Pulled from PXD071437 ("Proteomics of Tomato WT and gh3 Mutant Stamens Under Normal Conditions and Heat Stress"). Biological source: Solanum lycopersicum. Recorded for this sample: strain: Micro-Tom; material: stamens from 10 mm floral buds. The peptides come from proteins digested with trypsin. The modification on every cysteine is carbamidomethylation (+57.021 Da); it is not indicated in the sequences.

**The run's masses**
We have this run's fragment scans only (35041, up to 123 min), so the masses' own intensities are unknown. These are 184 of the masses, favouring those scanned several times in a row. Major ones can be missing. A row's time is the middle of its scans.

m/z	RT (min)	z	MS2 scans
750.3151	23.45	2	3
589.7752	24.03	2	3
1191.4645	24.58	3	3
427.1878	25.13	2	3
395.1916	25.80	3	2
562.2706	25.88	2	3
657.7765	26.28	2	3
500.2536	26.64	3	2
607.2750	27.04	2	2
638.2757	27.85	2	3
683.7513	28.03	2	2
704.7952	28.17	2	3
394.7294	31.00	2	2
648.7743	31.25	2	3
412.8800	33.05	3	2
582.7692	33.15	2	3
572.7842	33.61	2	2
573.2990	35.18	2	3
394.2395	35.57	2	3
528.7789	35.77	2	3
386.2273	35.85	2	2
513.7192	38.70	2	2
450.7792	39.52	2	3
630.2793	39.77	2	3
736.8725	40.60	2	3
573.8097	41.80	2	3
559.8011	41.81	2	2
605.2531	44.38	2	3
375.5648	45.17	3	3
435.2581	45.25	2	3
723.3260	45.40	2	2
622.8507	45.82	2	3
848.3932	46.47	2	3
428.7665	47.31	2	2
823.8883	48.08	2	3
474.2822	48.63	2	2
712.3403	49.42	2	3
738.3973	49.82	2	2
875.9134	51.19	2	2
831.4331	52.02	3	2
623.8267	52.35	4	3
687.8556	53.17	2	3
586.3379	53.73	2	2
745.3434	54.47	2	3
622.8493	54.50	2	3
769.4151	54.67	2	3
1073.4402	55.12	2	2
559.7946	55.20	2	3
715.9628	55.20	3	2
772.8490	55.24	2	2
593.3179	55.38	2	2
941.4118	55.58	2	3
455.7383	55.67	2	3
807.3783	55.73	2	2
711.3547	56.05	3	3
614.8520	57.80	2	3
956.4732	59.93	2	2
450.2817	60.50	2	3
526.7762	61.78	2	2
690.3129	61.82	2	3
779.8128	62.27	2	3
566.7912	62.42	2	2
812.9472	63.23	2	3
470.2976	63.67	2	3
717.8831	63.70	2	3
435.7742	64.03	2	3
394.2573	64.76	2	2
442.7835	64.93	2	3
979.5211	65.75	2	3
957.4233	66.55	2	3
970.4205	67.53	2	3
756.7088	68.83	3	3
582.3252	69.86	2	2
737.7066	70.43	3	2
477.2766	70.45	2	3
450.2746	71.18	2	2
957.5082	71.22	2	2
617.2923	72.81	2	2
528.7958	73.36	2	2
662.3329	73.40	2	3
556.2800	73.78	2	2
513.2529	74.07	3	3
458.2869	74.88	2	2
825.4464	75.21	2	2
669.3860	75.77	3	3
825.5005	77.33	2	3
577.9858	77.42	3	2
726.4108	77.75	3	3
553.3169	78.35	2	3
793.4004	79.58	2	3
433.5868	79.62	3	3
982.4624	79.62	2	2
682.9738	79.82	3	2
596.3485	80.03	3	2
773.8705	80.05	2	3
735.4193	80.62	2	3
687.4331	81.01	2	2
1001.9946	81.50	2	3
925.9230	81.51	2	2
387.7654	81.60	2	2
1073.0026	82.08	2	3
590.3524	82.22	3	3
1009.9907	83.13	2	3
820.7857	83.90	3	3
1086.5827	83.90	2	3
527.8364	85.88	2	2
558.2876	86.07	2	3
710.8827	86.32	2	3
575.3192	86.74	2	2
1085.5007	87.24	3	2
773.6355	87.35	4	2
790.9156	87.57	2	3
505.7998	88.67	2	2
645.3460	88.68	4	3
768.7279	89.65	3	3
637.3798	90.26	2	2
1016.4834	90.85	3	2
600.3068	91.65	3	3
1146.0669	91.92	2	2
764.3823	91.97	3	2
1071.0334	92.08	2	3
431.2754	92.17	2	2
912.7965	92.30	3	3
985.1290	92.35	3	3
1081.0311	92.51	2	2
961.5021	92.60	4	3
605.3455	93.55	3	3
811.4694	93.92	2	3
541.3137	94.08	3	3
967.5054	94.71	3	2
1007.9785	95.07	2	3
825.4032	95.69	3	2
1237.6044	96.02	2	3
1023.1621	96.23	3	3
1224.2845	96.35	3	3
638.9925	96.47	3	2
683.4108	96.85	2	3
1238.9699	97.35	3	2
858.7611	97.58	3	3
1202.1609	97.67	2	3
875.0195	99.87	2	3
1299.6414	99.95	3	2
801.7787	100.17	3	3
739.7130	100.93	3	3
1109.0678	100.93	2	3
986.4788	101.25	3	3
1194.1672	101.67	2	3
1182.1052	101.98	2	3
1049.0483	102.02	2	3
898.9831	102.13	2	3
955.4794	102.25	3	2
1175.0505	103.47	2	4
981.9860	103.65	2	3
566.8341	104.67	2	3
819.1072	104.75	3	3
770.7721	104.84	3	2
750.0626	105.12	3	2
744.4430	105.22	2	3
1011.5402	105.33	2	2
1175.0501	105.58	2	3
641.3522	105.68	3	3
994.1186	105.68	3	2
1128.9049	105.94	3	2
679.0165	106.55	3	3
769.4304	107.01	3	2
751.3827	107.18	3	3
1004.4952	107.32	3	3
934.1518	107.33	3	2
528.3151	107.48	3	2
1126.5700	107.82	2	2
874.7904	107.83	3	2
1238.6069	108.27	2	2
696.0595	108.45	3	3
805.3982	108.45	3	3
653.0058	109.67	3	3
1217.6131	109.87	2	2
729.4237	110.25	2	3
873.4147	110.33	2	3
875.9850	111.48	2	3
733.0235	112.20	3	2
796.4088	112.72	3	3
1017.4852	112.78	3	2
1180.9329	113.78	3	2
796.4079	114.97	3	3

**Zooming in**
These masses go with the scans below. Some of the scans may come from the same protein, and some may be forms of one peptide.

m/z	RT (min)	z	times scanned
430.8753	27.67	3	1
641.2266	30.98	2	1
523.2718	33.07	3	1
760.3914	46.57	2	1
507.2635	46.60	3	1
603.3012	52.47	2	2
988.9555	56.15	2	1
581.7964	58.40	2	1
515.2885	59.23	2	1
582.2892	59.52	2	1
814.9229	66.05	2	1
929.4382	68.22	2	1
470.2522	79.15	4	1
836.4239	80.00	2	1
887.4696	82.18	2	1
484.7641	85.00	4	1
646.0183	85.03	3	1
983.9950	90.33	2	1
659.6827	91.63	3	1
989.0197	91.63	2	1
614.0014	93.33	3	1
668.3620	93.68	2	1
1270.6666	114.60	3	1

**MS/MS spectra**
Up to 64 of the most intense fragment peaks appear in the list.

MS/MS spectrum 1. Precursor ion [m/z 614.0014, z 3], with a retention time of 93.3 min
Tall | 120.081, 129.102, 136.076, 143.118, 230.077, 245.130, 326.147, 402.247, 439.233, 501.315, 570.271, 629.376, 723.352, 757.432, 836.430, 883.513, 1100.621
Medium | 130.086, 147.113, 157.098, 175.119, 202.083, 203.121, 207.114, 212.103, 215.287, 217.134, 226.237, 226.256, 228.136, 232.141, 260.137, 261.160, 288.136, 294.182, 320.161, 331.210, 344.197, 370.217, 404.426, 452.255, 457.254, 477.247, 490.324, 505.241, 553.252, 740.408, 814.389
Likeliest peptide: GIPNNLMPFVQQVAVGR, probability 0.99
Source protein: UDP-glucose 4-epimerase (A0A3Q7JAT5)
Annotated peaks:
120.081 immonium F
143.118 a2
175.119 y1
228.136 AVG internal
232.141 y2
326.147 PNN internal
331.210 y3
344.197 PFV internal
402.247 y4
439.233 IPNN internal
501.315 y5
570.271 PNNLM internal
629.376 y6
723.352 b7-NH3
740.408 y7-NH3
757.432 y7
1100.621 y10

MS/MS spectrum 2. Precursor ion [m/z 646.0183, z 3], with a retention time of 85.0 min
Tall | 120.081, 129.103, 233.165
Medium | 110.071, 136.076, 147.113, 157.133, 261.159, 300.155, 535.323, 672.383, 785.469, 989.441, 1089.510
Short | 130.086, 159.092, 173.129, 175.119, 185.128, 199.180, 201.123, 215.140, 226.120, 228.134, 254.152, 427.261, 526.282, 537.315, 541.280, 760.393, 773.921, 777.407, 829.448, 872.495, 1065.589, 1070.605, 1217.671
Likeliest peptide: LFESNKFDAVIHFAGLK, probability 0.99
Source protein: UDP-glucose 4-epimerase (A0A3Q7JAT5)
Annotated peaks:
110.071 immonium H
120.081 immonium F
129.103 y1-H2O
130.086 y1-NH3
147.113 y1
233.165 a2
261.159 b2
535.323 y5
672.383 y6
773.921 y14++
785.469 y7
829.448 y15-H2O++
1070.605 y10
1217.671 y11

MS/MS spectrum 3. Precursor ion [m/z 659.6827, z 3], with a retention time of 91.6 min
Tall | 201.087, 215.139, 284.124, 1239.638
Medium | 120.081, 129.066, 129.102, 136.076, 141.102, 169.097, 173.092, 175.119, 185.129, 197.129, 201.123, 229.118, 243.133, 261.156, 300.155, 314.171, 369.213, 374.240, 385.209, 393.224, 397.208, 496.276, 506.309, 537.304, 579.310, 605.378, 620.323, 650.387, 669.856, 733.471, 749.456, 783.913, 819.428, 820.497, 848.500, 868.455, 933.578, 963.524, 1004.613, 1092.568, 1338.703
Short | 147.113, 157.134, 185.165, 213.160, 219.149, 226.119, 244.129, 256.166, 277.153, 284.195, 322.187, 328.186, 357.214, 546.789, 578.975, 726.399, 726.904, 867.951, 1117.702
Likeliest peptide: EIPADIVFEDDKVLAFR, probability 0.99
Source protein: HIT domain-containing protein (LOC101258804, A0A3Q7IL99)
Annotated peaks:
120.081 immonium F
175.119 y1
215.139 a2
243.133 b2
284.124 PAD internal
284.195 VLA internal
300.155 ADI internal
322.187 y2
328.186 DIV internal
393.224 y3
397.208 IPAD internal
496.276 PADIV internal
506.309 y4
546.789 y9++
578.975 y15+++
579.310 y15+++ isotope
605.378 y5
620.323 y10++
669.856 y11++
726.399 y12++
726.904 y12++ isotope
733.471 y6
783.913 y13++
819.428 y14++
848.500 y7
867.951 y15++
868.455 y15++ isotope
963.524 y8
1092.568 y9
1239.638 y10
1338.703 y11
Likely co-fragmented peptide: AELALAVLYLNK, 2+, precursor 659.39. Ions: y1 147.113, b2 201.087, y2 261.156, b3 314.171, y3 374.240, b4 385.209, y4 537.304, y5 650.387, y6 749.456, y7 820.497, y8 933.578, y9 1004.613, y10 1117.702

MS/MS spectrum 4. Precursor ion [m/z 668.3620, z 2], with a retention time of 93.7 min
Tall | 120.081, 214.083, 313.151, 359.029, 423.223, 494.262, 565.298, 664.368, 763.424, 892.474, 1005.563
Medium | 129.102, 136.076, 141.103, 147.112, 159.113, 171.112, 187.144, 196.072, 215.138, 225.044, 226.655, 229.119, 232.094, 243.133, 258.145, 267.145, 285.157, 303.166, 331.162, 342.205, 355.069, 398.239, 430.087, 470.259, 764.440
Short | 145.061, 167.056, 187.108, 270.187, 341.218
Likeliest peptide: GSSVLEVVAAFEK, probability 0.99
Source protein: UDP-glucose 4-epimerase (A0A3Q7JAT5)
Annotated peaks:
120.081 immonium F
129.102 y1-H2O
145.061 b2
147.112 y1
159.113 SV-CO internal
171.112 VA internal
187.108 SV internal
214.083 b3-H2O
215.138 LE-CO internal
229.119 EV internal
232.094 b3
243.133 LE internal
258.145 y2-H2O
303.166 a4
313.151 b4-H2O
331.162 b4
341.218 VVAA internal
342.205 VLE internal
423.223 y3
494.262 y4
565.298 y5
664.368 y6
892.474 y8
1005.563 y9

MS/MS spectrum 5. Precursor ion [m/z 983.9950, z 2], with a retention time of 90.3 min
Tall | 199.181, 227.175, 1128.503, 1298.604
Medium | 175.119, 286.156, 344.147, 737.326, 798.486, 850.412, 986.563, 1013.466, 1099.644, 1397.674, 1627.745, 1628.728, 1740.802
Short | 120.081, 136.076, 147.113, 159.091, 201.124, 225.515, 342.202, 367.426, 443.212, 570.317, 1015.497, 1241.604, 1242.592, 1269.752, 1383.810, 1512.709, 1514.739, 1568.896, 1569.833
Likeliest peptide: ILLDDVGLDYICTTAER, probability 0.99
Source protein: Cell differentiation protein rcd1 (A0A3Q7J5N7)
Annotated peaks:
136.076 immonium Y
175.119 y1
199.181 a2
227.175 b2
286.156 y2-H2O
342.202 LLD internal
344.147 LDD internal
443.212 LDDV internal
570.317 b5
737.326 y6
850.412 y7
1013.466 y8
1128.503 y9
1241.604 y10
1298.604 y11
1397.674 y12
1512.709 y13
1627.745 y14
1740.802 y15
Likely co-fragmented peptide: VWIGQNGLLSTPAVSAVVR, 2+, precursor 984.06. Ions: y8 798.486, y10 986.563, y11 1099.644, y13 1269.752

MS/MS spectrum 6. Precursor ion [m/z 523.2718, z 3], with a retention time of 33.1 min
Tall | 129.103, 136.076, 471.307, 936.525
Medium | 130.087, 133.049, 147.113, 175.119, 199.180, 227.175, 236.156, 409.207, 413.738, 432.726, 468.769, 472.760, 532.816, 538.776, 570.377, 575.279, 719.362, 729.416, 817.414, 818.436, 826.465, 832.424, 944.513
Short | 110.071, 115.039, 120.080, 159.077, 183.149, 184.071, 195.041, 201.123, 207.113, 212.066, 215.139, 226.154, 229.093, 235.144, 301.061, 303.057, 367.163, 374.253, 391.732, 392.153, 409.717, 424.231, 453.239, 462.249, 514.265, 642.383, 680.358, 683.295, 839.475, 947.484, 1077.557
Likeliest peptide: unidentified

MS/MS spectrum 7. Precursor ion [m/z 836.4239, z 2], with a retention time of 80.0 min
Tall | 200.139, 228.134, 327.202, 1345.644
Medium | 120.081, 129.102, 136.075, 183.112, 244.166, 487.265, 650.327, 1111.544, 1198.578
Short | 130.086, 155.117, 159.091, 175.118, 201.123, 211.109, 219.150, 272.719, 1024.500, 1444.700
Likeliest peptide: NLVFSSSSTVYGWPK, probability 0.99
Source protein: UDP-glucose 4-epimerase (A0A3Q7JAT5)
Annotated peaks:
120.081 immonium F
129.102 y1-H2O
130.086 y1-NH3
136.075 immonium Y
159.091 immonium W
183.112 TV-H2O internal
200.139 a2
201.123 TV internal
211.109 b2-NH3
228.134 b2
244.166 y2
327.202 b3
487.265 y4
650.327 y5
1024.500 y9
1111.544 y10
1198.578 y11
1345.644 y12
1444.700 y13

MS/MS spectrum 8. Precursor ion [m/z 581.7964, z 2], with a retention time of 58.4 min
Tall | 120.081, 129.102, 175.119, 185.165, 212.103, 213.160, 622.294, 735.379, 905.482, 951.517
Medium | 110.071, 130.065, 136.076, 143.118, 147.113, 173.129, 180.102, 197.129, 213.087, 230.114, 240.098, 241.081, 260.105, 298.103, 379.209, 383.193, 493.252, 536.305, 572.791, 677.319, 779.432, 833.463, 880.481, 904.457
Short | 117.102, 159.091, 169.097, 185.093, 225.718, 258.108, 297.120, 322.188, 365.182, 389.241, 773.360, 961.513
Likeliest peptide: QEGLLENGFR, probability 0.99
Source protein: HIT domain-containing protein (LOC101258804, A0A3Q7IL99)
Annotated peaks:
120.081 immonium F
175.119 y1
230.114 a2
240.098 b2-H2O
241.081 b2-NH3
258.108 b2
297.120 b3-H2O
298.103 b3-NH3
322.188 y2
379.209 y3
493.252 y4
572.791 prec-H2O++
622.294 y5
735.379 y6
905.482 y8
Likely co-fragmented peptide: IVATGSVFIEK, 2+, precursor 582.34. Ions: y1 147.113, b2 213.160, y3 389.241, y4 536.305, y7 779.432, y8 880.481, y9 951.517

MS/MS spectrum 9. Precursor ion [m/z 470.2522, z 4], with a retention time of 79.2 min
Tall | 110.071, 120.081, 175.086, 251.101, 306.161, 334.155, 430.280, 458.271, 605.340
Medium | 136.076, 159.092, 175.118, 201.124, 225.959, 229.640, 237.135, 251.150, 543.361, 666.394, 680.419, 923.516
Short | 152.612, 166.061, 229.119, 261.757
Likeliest peptide: DYIHVVDLADGHIAALR, probability 0.90
Source protein: UDP-glucose 4-epimerase (A0A3Q7JAT5)
Annotated peaks:
110.071 immonium H
136.076 immonium Y
175.118 y1
251.101 a2
430.280 y4
543.361 y5
680.419 y6
923.516 y9

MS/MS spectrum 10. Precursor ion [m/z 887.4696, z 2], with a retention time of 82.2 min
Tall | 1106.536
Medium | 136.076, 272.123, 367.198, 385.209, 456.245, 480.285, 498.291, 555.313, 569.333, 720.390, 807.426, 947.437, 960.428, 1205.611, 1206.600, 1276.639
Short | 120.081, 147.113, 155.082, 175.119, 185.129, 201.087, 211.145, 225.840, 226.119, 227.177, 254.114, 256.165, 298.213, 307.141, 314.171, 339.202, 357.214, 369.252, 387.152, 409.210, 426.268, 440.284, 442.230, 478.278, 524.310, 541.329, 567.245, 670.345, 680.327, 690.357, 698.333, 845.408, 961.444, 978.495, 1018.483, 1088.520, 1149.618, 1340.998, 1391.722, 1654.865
Likeliest peptide: EAALLAVPSDSPTIFDK, probability 0.99
Source protein: HIT domain-containing protein (LOC101258804, A0A3Q7IL99)
Annotated peaks:
120.081 immonium F
147.113 y1
185.129 AL internal
201.087 b2
227.177 LL internal
254.114 b3-H2O
256.165 AAL internal
272.123 b3
298.213 ALL internal
357.214 a4
367.198 b4-H2O
369.252 AALL internal
385.209 b4
387.152 PSDS internal
409.210 y3
480.285 b5-H2O
498.291 b5
569.333 b6
720.390 y6
807.426 y7
1088.520 y10-H2O
1106.536 y10
1205.611 y11
1276.639 y12
Likely co-fragmented peptide: GPYGGDIYLDYSPGSTAPCPDGVFR, 3+, precursor 887.74. Ions: b2 155.082, y1 175.119, y4 478.278, y6 690.357, y8 947.437, y9 1018.483

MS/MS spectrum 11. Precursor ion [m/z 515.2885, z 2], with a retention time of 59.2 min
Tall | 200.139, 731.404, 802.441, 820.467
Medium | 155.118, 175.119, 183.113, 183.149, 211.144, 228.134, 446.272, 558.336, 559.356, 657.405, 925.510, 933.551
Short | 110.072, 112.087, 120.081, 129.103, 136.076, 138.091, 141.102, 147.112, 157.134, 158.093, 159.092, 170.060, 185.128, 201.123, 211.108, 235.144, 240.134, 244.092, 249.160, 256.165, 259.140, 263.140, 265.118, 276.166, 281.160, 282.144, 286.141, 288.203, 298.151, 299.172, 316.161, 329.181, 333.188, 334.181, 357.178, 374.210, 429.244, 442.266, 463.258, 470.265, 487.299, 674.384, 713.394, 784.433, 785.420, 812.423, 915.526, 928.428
Likeliest peptide: NLAGDIIGTR, probability 0.99
Source protein: Chlorophyll a-b binding protein, chloroplastic (LOC101249002, A0A3Q7I0X4)
Annotated peaks:
112.087 immonium R-NH3
157.134 LA-CO internal
158.093 y1-NH3
175.119 y1
185.128 LA internal
200.139 a2
211.108 b2-NH3
228.134 b2
244.092 AGD internal
259.140 y2-NH3
276.166 y2
281.160 b3-H2O
282.144 b3-NH3
286.141 GDI internal
299.172 b3
316.161 y3-NH3
329.181 y6-NH3++
333.188 y3
357.178 LAGD internal
429.244 y4-NH3
446.272 y4
559.356 y5
674.384 y6
713.394 y7-H2O
731.404 y7
784.433 y8-H2O
785.420 y8-NH3
802.441 y8
915.526 y9

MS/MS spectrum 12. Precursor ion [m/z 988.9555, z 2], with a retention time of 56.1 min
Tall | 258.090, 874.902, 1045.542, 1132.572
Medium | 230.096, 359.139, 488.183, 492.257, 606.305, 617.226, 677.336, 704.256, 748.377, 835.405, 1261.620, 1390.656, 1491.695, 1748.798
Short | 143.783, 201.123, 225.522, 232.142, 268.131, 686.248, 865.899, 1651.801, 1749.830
Likeliest peptide: EVPCTEESPISAANPYGR, probability 0.99
Source protein: UDP-glucose 4-epimerase (A0A3Q7JAT5)
Annotated peaks:
201.123 a2
230.096 PC-CO internal
232.142 y2
258.090 PC internal
359.139 PCT internal
488.183 PCTE internal
492.257 y4
606.305 y5
617.226 PCTEE internal
677.336 y6
704.256 PCTEES internal
748.377 y7
835.405 y8
865.899 y16-H2O++
874.902 y16++
1045.542 y10
1132.572 y11
1261.620 y12
1390.656 y13
1491.695 y14
1748.798 y16

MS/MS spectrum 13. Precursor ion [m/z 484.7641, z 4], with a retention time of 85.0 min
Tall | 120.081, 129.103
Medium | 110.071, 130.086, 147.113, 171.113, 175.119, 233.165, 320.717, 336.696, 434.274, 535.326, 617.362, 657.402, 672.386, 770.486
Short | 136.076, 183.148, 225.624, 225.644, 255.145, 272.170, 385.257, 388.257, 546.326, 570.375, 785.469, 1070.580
The same neutral mass as scan 2, in a different charge state and at about the same time. Shared peaks include scan 2's y1, y5, y6 and y7.
Likeliest peptide: LFESNKFDAVIHFAGLK, probability 0.90
Source protein: UDP-glucose 4-epimerase (A0A3Q7JAT5)
Annotated peaks:
110.071 immonium H
120.081 immonium F
129.103 y1-H2O
130.086 y1-NH3
147.113 y1
171.113 AV internal
233.165 a2
336.696 y6++
388.257 y4
535.326 y5
672.386 y6
785.469 y7

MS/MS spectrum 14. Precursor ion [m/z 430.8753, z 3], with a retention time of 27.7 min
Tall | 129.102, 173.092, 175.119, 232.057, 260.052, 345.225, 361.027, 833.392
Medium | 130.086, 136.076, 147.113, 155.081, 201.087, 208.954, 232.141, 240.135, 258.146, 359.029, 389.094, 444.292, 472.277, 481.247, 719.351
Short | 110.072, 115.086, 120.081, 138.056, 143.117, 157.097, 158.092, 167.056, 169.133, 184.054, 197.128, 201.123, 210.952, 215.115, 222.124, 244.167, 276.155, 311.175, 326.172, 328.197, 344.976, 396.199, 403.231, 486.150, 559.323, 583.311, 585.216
Likeliest peptide: AEEKNCDVLGR, probability 0.99
Source protein: HIT domain-containing protein (LOC101258804, A0A3Q7IL99)
Annotated peaks:
158.092 y1-NH3
173.092 a2
175.119 y1
201.087 b2
215.115 y2-NH3
232.141 y2
328.197 y3-NH3
345.225 y3
444.292 y4
481.247 y8++
559.323 y5
719.351 y6
833.392 y7

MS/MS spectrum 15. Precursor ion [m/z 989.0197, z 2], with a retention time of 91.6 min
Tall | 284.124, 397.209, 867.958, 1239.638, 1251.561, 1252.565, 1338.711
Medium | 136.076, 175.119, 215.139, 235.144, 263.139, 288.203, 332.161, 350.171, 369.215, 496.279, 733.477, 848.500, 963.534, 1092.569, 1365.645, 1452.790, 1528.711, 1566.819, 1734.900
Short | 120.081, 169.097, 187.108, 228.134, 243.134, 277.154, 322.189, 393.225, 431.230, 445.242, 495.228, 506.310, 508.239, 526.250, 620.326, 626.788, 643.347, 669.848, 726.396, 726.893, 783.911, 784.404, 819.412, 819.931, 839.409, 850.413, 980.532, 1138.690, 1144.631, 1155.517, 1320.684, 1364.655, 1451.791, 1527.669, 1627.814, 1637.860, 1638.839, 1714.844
The same neutral mass as scan 3, at another charge and at about the same time. Recurring here: that scan's y9, y10, y10++, y11, y11++, y12++, y13++ and y15++.
Likeliest peptide: EIPADIVFEDDKVLAFR, probability 0.99
Source protein: HIT domain-containing protein (LOC101258804, A0A3Q7IL99)
Annotated peaks:
120.081 immonium F
169.097 PA internal
175.119 y1
215.139 a2
243.134 b2
284.124 PAD internal
322.189 y2
393.225 y3
397.209 IPAD internal
496.279 PADIV internal
506.310 y4
508.239 b5-H2O
526.250 b5
620.326 y10++
643.347 PADIVF internal
669.848 y11++
726.396 y12++
726.893 y12++ isotope
733.477 y6
783.911 y13++
784.404 b14-NH3++
848.500 y7
867.958 y15++
963.534 y8
1092.569 y9
1239.638 y10
1320.684 y11-H2O
1338.711 y11
1451.791 y12
1452.790 y12 isotope
1566.819 y13
1637.860 y14
1638.839 b15-NH3
1734.900 y15
Likely co-fragmented peptide: YVSVYLPGEESWYDLR, 2+, precursor 988.47. Ions: b2 263.139, y2 288.203, b3 350.171, y6 839.409, y10 1251.561, y11 1364.655

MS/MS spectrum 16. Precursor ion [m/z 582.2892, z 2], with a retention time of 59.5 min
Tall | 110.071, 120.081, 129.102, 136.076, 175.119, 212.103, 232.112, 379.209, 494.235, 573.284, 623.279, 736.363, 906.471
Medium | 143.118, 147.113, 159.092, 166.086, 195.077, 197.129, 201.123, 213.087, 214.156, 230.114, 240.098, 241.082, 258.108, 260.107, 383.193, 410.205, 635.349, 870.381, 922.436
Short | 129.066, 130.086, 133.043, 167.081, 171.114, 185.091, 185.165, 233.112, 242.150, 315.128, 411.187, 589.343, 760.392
Relative to scan 8, the neutral mass is about 0.99 Da heavier. Recurring here: scan 8's b2, y1 and y3. Moved by the same mass: that scan's y4 to 494.235, y5 to 623.279, y6 to 736.363, y8 to 906.471.
Likeliest peptide: QEGLLEN(+0.98)GFR, probability 0.99
Source protein: HIT domain-containing protein (LOC101258804, A0A3Q7IL99)
Annotated peaks:
120.081 immonium F
143.118 GL-CO internal
171.114 GL internal
175.119 y1
230.114 a2
240.098 b2-H2O
241.082 b2-NH3
258.108 b2
315.128 b3
379.209 y3
410.205 b4-H2O
411.187 b4-NH3
494.235 y4
573.284 prec-H2O++
623.279 y5
736.363 y6
906.471 y8

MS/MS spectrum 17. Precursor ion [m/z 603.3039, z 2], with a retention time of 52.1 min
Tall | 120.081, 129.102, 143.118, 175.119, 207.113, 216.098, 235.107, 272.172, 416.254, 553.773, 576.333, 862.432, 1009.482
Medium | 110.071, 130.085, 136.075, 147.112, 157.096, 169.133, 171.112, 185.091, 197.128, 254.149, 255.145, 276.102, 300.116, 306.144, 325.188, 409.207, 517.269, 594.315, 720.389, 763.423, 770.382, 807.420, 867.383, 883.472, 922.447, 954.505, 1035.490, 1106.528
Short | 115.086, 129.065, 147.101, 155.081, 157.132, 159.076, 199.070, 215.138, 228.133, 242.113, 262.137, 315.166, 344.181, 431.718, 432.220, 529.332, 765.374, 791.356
Relative to scan 10, the neutral mass is about 568.33 Da lighter. The peaks in common include that scan's y1, y3, y6, y7 and y10.
Likeliest peptide: VPSDSPTIFDK, probability 0.99
Source protein: HIT domain-containing protein (LOC101258804, A0A3Q7IL99)
Annotated peaks:
120.081 immonium F
129.102 y1-H2O
130.085 y1-NH3
147.112 y1
169.133 a2
197.128 b2
262.137 y2
300.116 PSD internal
409.207 y3
553.773 y10++
720.389 y6
807.420 y7
922.447 y8
1009.482 y9
1106.528 y10

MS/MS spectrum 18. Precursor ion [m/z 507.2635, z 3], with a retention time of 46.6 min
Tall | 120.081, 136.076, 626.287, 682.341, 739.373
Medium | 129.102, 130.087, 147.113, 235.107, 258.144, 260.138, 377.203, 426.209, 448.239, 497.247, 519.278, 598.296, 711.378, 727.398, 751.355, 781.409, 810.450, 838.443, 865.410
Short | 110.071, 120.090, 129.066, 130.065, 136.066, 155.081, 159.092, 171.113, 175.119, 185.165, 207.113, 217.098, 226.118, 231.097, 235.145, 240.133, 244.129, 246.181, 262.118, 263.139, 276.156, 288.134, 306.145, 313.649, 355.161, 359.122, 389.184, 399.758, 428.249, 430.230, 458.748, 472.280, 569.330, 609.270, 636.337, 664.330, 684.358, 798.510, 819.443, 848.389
Likeliest peptide: RPGDAEIVYAATEK, probability 0.99
Source protein: UDP-glucose 4-epimerase (A0A3Q7JAT5)
Annotated peaks:
129.102 y1-H2O
130.087 y1-NH3
136.076 immonium Y
147.113 y1
155.081 PG internal
207.113 YA-CO internal
226.118 AAT-H2O internal
231.097 TE internal
235.107 YA internal
235.145 VY-CO internal
244.129 AAT internal
258.144 y2-H2O
263.139 VY internal
276.156 y2
306.145 YAA internal
313.649 b6++
377.203 y3
426.209 b4
430.230 y4-H2O
448.239 y4
497.247 b5
519.278 y5
598.296 a6
626.287 b6
664.330 y6-H2O
682.341 y6
711.378 a7
739.373 b7
781.409 y7
810.450 a8
838.443 b8
Likely co-fragmented peptide: TWTGPPEVK, 2+, precursor 507.77. Ions: y2 246.181, b2 288.134, b3 389.184, y4 472.280, y5 569.330, y7 727.398

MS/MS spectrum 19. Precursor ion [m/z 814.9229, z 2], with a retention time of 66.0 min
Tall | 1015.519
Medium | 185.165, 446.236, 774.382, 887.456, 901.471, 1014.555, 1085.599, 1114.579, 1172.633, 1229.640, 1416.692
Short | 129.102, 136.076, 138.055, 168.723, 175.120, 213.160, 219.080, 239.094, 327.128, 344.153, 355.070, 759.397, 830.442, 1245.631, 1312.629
Likeliest peptide: VLGNMVGALAEQPSSR, probability 0.99
Source protein: Cell differentiation protein rcd1 (A0A3Q7J5N7)
Annotated peaks:
175.120 y1
185.165 a2
213.160 b2
446.236 y4
774.382 y7
887.456 y8
1015.519 y10
1114.579 y11
1245.631 y12
1416.692 y14

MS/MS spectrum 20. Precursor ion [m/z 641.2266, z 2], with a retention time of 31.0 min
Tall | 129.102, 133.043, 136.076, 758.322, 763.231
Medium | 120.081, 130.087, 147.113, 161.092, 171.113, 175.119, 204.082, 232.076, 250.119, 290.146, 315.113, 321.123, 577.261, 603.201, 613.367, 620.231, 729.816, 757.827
Likeliest peptide: CGPGCACPTCAA, probability 0.90
Source protein: Uncharacterized protein (LOC101257315, A0A3Q7EV26)
Annotated peaks:
133.043 a1
161.092 y2
315.113 b3
321.123 y3
603.201 b6
763.231 b7

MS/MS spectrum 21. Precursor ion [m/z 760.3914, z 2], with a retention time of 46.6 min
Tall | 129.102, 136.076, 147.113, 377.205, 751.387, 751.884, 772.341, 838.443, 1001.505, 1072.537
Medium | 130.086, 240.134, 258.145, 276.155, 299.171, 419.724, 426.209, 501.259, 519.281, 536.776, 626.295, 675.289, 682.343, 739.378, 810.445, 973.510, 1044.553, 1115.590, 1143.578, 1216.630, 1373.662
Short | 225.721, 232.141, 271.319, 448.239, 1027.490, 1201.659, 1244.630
Same neutral mass as scan 18, in a different charge state and at about the same time. Shared peaks include that scan's b7, b8, y1, y2, y3, y4, y5 and y6.
Likeliest peptide: RPGDAEIVYAATEK, probability 0.99
Source protein: UDP-glucose 4-epimerase (A0A3Q7JAT5)
Annotated peaks:
129.102 y1-H2O
130.086 y1-NH3
136.076 immonium Y
147.113 y1
258.145 y2-H2O
276.155 y2
377.205 y3
419.724 b8++
426.209 b4
448.239 y4
501.259 b9++
519.281 y5
536.776 b10++
626.295 b6
682.343 y6
739.378 b7
751.387 prec-H2O++
751.884 prec-NH3++
810.445 a8
838.443 b8
973.510 a9
1001.505 b9
1044.553 a10
1072.537 b10
1115.590 a11
1143.578 b11
1216.630 a12
1244.630 b12
1373.662 b13

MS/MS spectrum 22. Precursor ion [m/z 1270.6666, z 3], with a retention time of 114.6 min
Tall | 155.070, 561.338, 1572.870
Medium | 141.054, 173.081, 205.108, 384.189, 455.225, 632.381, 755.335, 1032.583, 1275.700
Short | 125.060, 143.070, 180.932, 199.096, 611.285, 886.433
Likeliest peptide: no confident match

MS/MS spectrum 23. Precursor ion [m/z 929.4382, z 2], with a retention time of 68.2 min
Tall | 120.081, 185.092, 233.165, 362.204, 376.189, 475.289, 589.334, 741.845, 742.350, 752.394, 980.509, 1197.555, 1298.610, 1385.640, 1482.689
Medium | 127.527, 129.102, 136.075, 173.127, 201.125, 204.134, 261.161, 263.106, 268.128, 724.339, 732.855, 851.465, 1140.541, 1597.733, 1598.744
Likeliest peptide: LFDPSTGCEVYNLGTGK, probability 0.99
Source protein: UDP-glucose 4-epimerase (A0A3Q7JAT5)
Annotated peaks:
120.081 immonium F
129.102 y1-H2O
136.075 immonium Y
185.092 PS internal
204.134 y2
233.165 a2
261.161 b2
362.204 y4
376.189 b3
475.289 y5
589.334 y6
732.855 y14-H2O++
741.845 y14++
742.350 y14++ isotope
752.394 y7
851.465 y8
980.509 y9
1140.541 y10
1197.555 y11
1298.610 y12
1385.640 y13
1482.689 y14
1597.733 y15
1598.744 y15 isotope

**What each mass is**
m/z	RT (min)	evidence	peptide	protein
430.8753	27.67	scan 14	AEEKNCDVLGR	HIT domain-containing protein (A0A3Q7IL99)
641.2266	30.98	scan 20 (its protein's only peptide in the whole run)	CGPGCACPTCAA	Uncharacterized protein (A0A3Q7EV26) (rests on one peptide)
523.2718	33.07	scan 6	no label	-
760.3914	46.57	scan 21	RPGDAEIVYAATEK	UDP-glucose 4-epimerase (A0A3Q7JAT5)
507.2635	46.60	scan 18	RPGDAEIVYAATEK	UDP-glucose 4-epimerase (A0A3Q7JAT5)
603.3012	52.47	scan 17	VPSDSPTIFDK	HIT domain-containing protein (A0A3Q7IL99)
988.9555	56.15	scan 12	EVPCTEESPISAANPYGR	UDP-glucose 4-epimerase (A0A3Q7JAT5)
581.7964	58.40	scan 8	QEGLLENGFR	HIT domain-containing protein (A0A3Q7IL99)
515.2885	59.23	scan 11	NLAGDIIGTR	Chlorophyll a-b binding protein, chloroplastic (A0A3Q7I0X4)
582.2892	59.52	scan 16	QEGLLEN(+0.98)GFR	HIT domain-containing protein (A0A3Q7IL99)
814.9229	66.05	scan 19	VLGNMVGALAEQPSSR	Cell differentiation protein rcd1 (A0A3Q7J5N7)
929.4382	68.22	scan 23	LFDPSTGCEVYNLGTGK	UDP-glucose 4-epimerase (A0A3Q7JAT5)
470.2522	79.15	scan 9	DYIHVVDLADGHIAALR	UDP-glucose 4-epimerase (A0A3Q7JAT5)
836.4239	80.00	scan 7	NLVFSSSSTVYGWPK	UDP-glucose 4-epimerase (A0A3Q7JAT5)
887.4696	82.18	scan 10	EAALLAVPSDSPTIFDK	HIT domain-containing protein (A0A3Q7IL99)
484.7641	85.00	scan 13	LFESNKFDAVIHFAGLK	UDP-glucose 4-epimerase (A0A3Q7JAT5)
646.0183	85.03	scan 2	LFESNKFDAVIHFAGLK	UDP-glucose 4-epimerase (A0A3Q7JAT5)
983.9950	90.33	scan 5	ILLDDVGLDYICTTAER	Cell differentiation protein rcd1 (A0A3Q7J5N7)
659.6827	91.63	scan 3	EIPADIVFEDDKVLAFR	HIT domain-containing protein (A0A3Q7IL99)
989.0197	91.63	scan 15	EIPADIVFEDDKVLAFR	HIT domain-containing protein (A0A3Q7IL99)
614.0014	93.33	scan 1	GIPNNLMPFVQQVAVGR	UDP-glucose 4-epimerase (A0A3Q7JAT5)
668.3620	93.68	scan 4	GSSVLEVVAAFEK	UDP-glucose 4-epimerase (A0A3Q7JAT5)
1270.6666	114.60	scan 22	no label	-

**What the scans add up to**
- Scans 1, 2, 4, 7, 9, 12, 13, 18, 21 and 23: 8 peptides of UDP-glucose 4-epimerase (A0A3Q7JAT5). These scans cover residues 73-89, 123-155, 199-215, 236-252, 254-283 and 303-316 of its 354 residues.
- Scans 3, 8, 10, 14, 15, 16 and 17: 5 peptides of HIT domain-containing protein (LOC101258804, A0A3Q7IL99). These scans cover residues 31-47, 52-68, 94-104 and 115-124 of its 155 residues.
- Scans 5 and 19: 2 peptides of Cell differentiation protein rcd1 (A0A3Q7J5N7). These scans cover residues 151-167 and 174-189 of its 291 residues.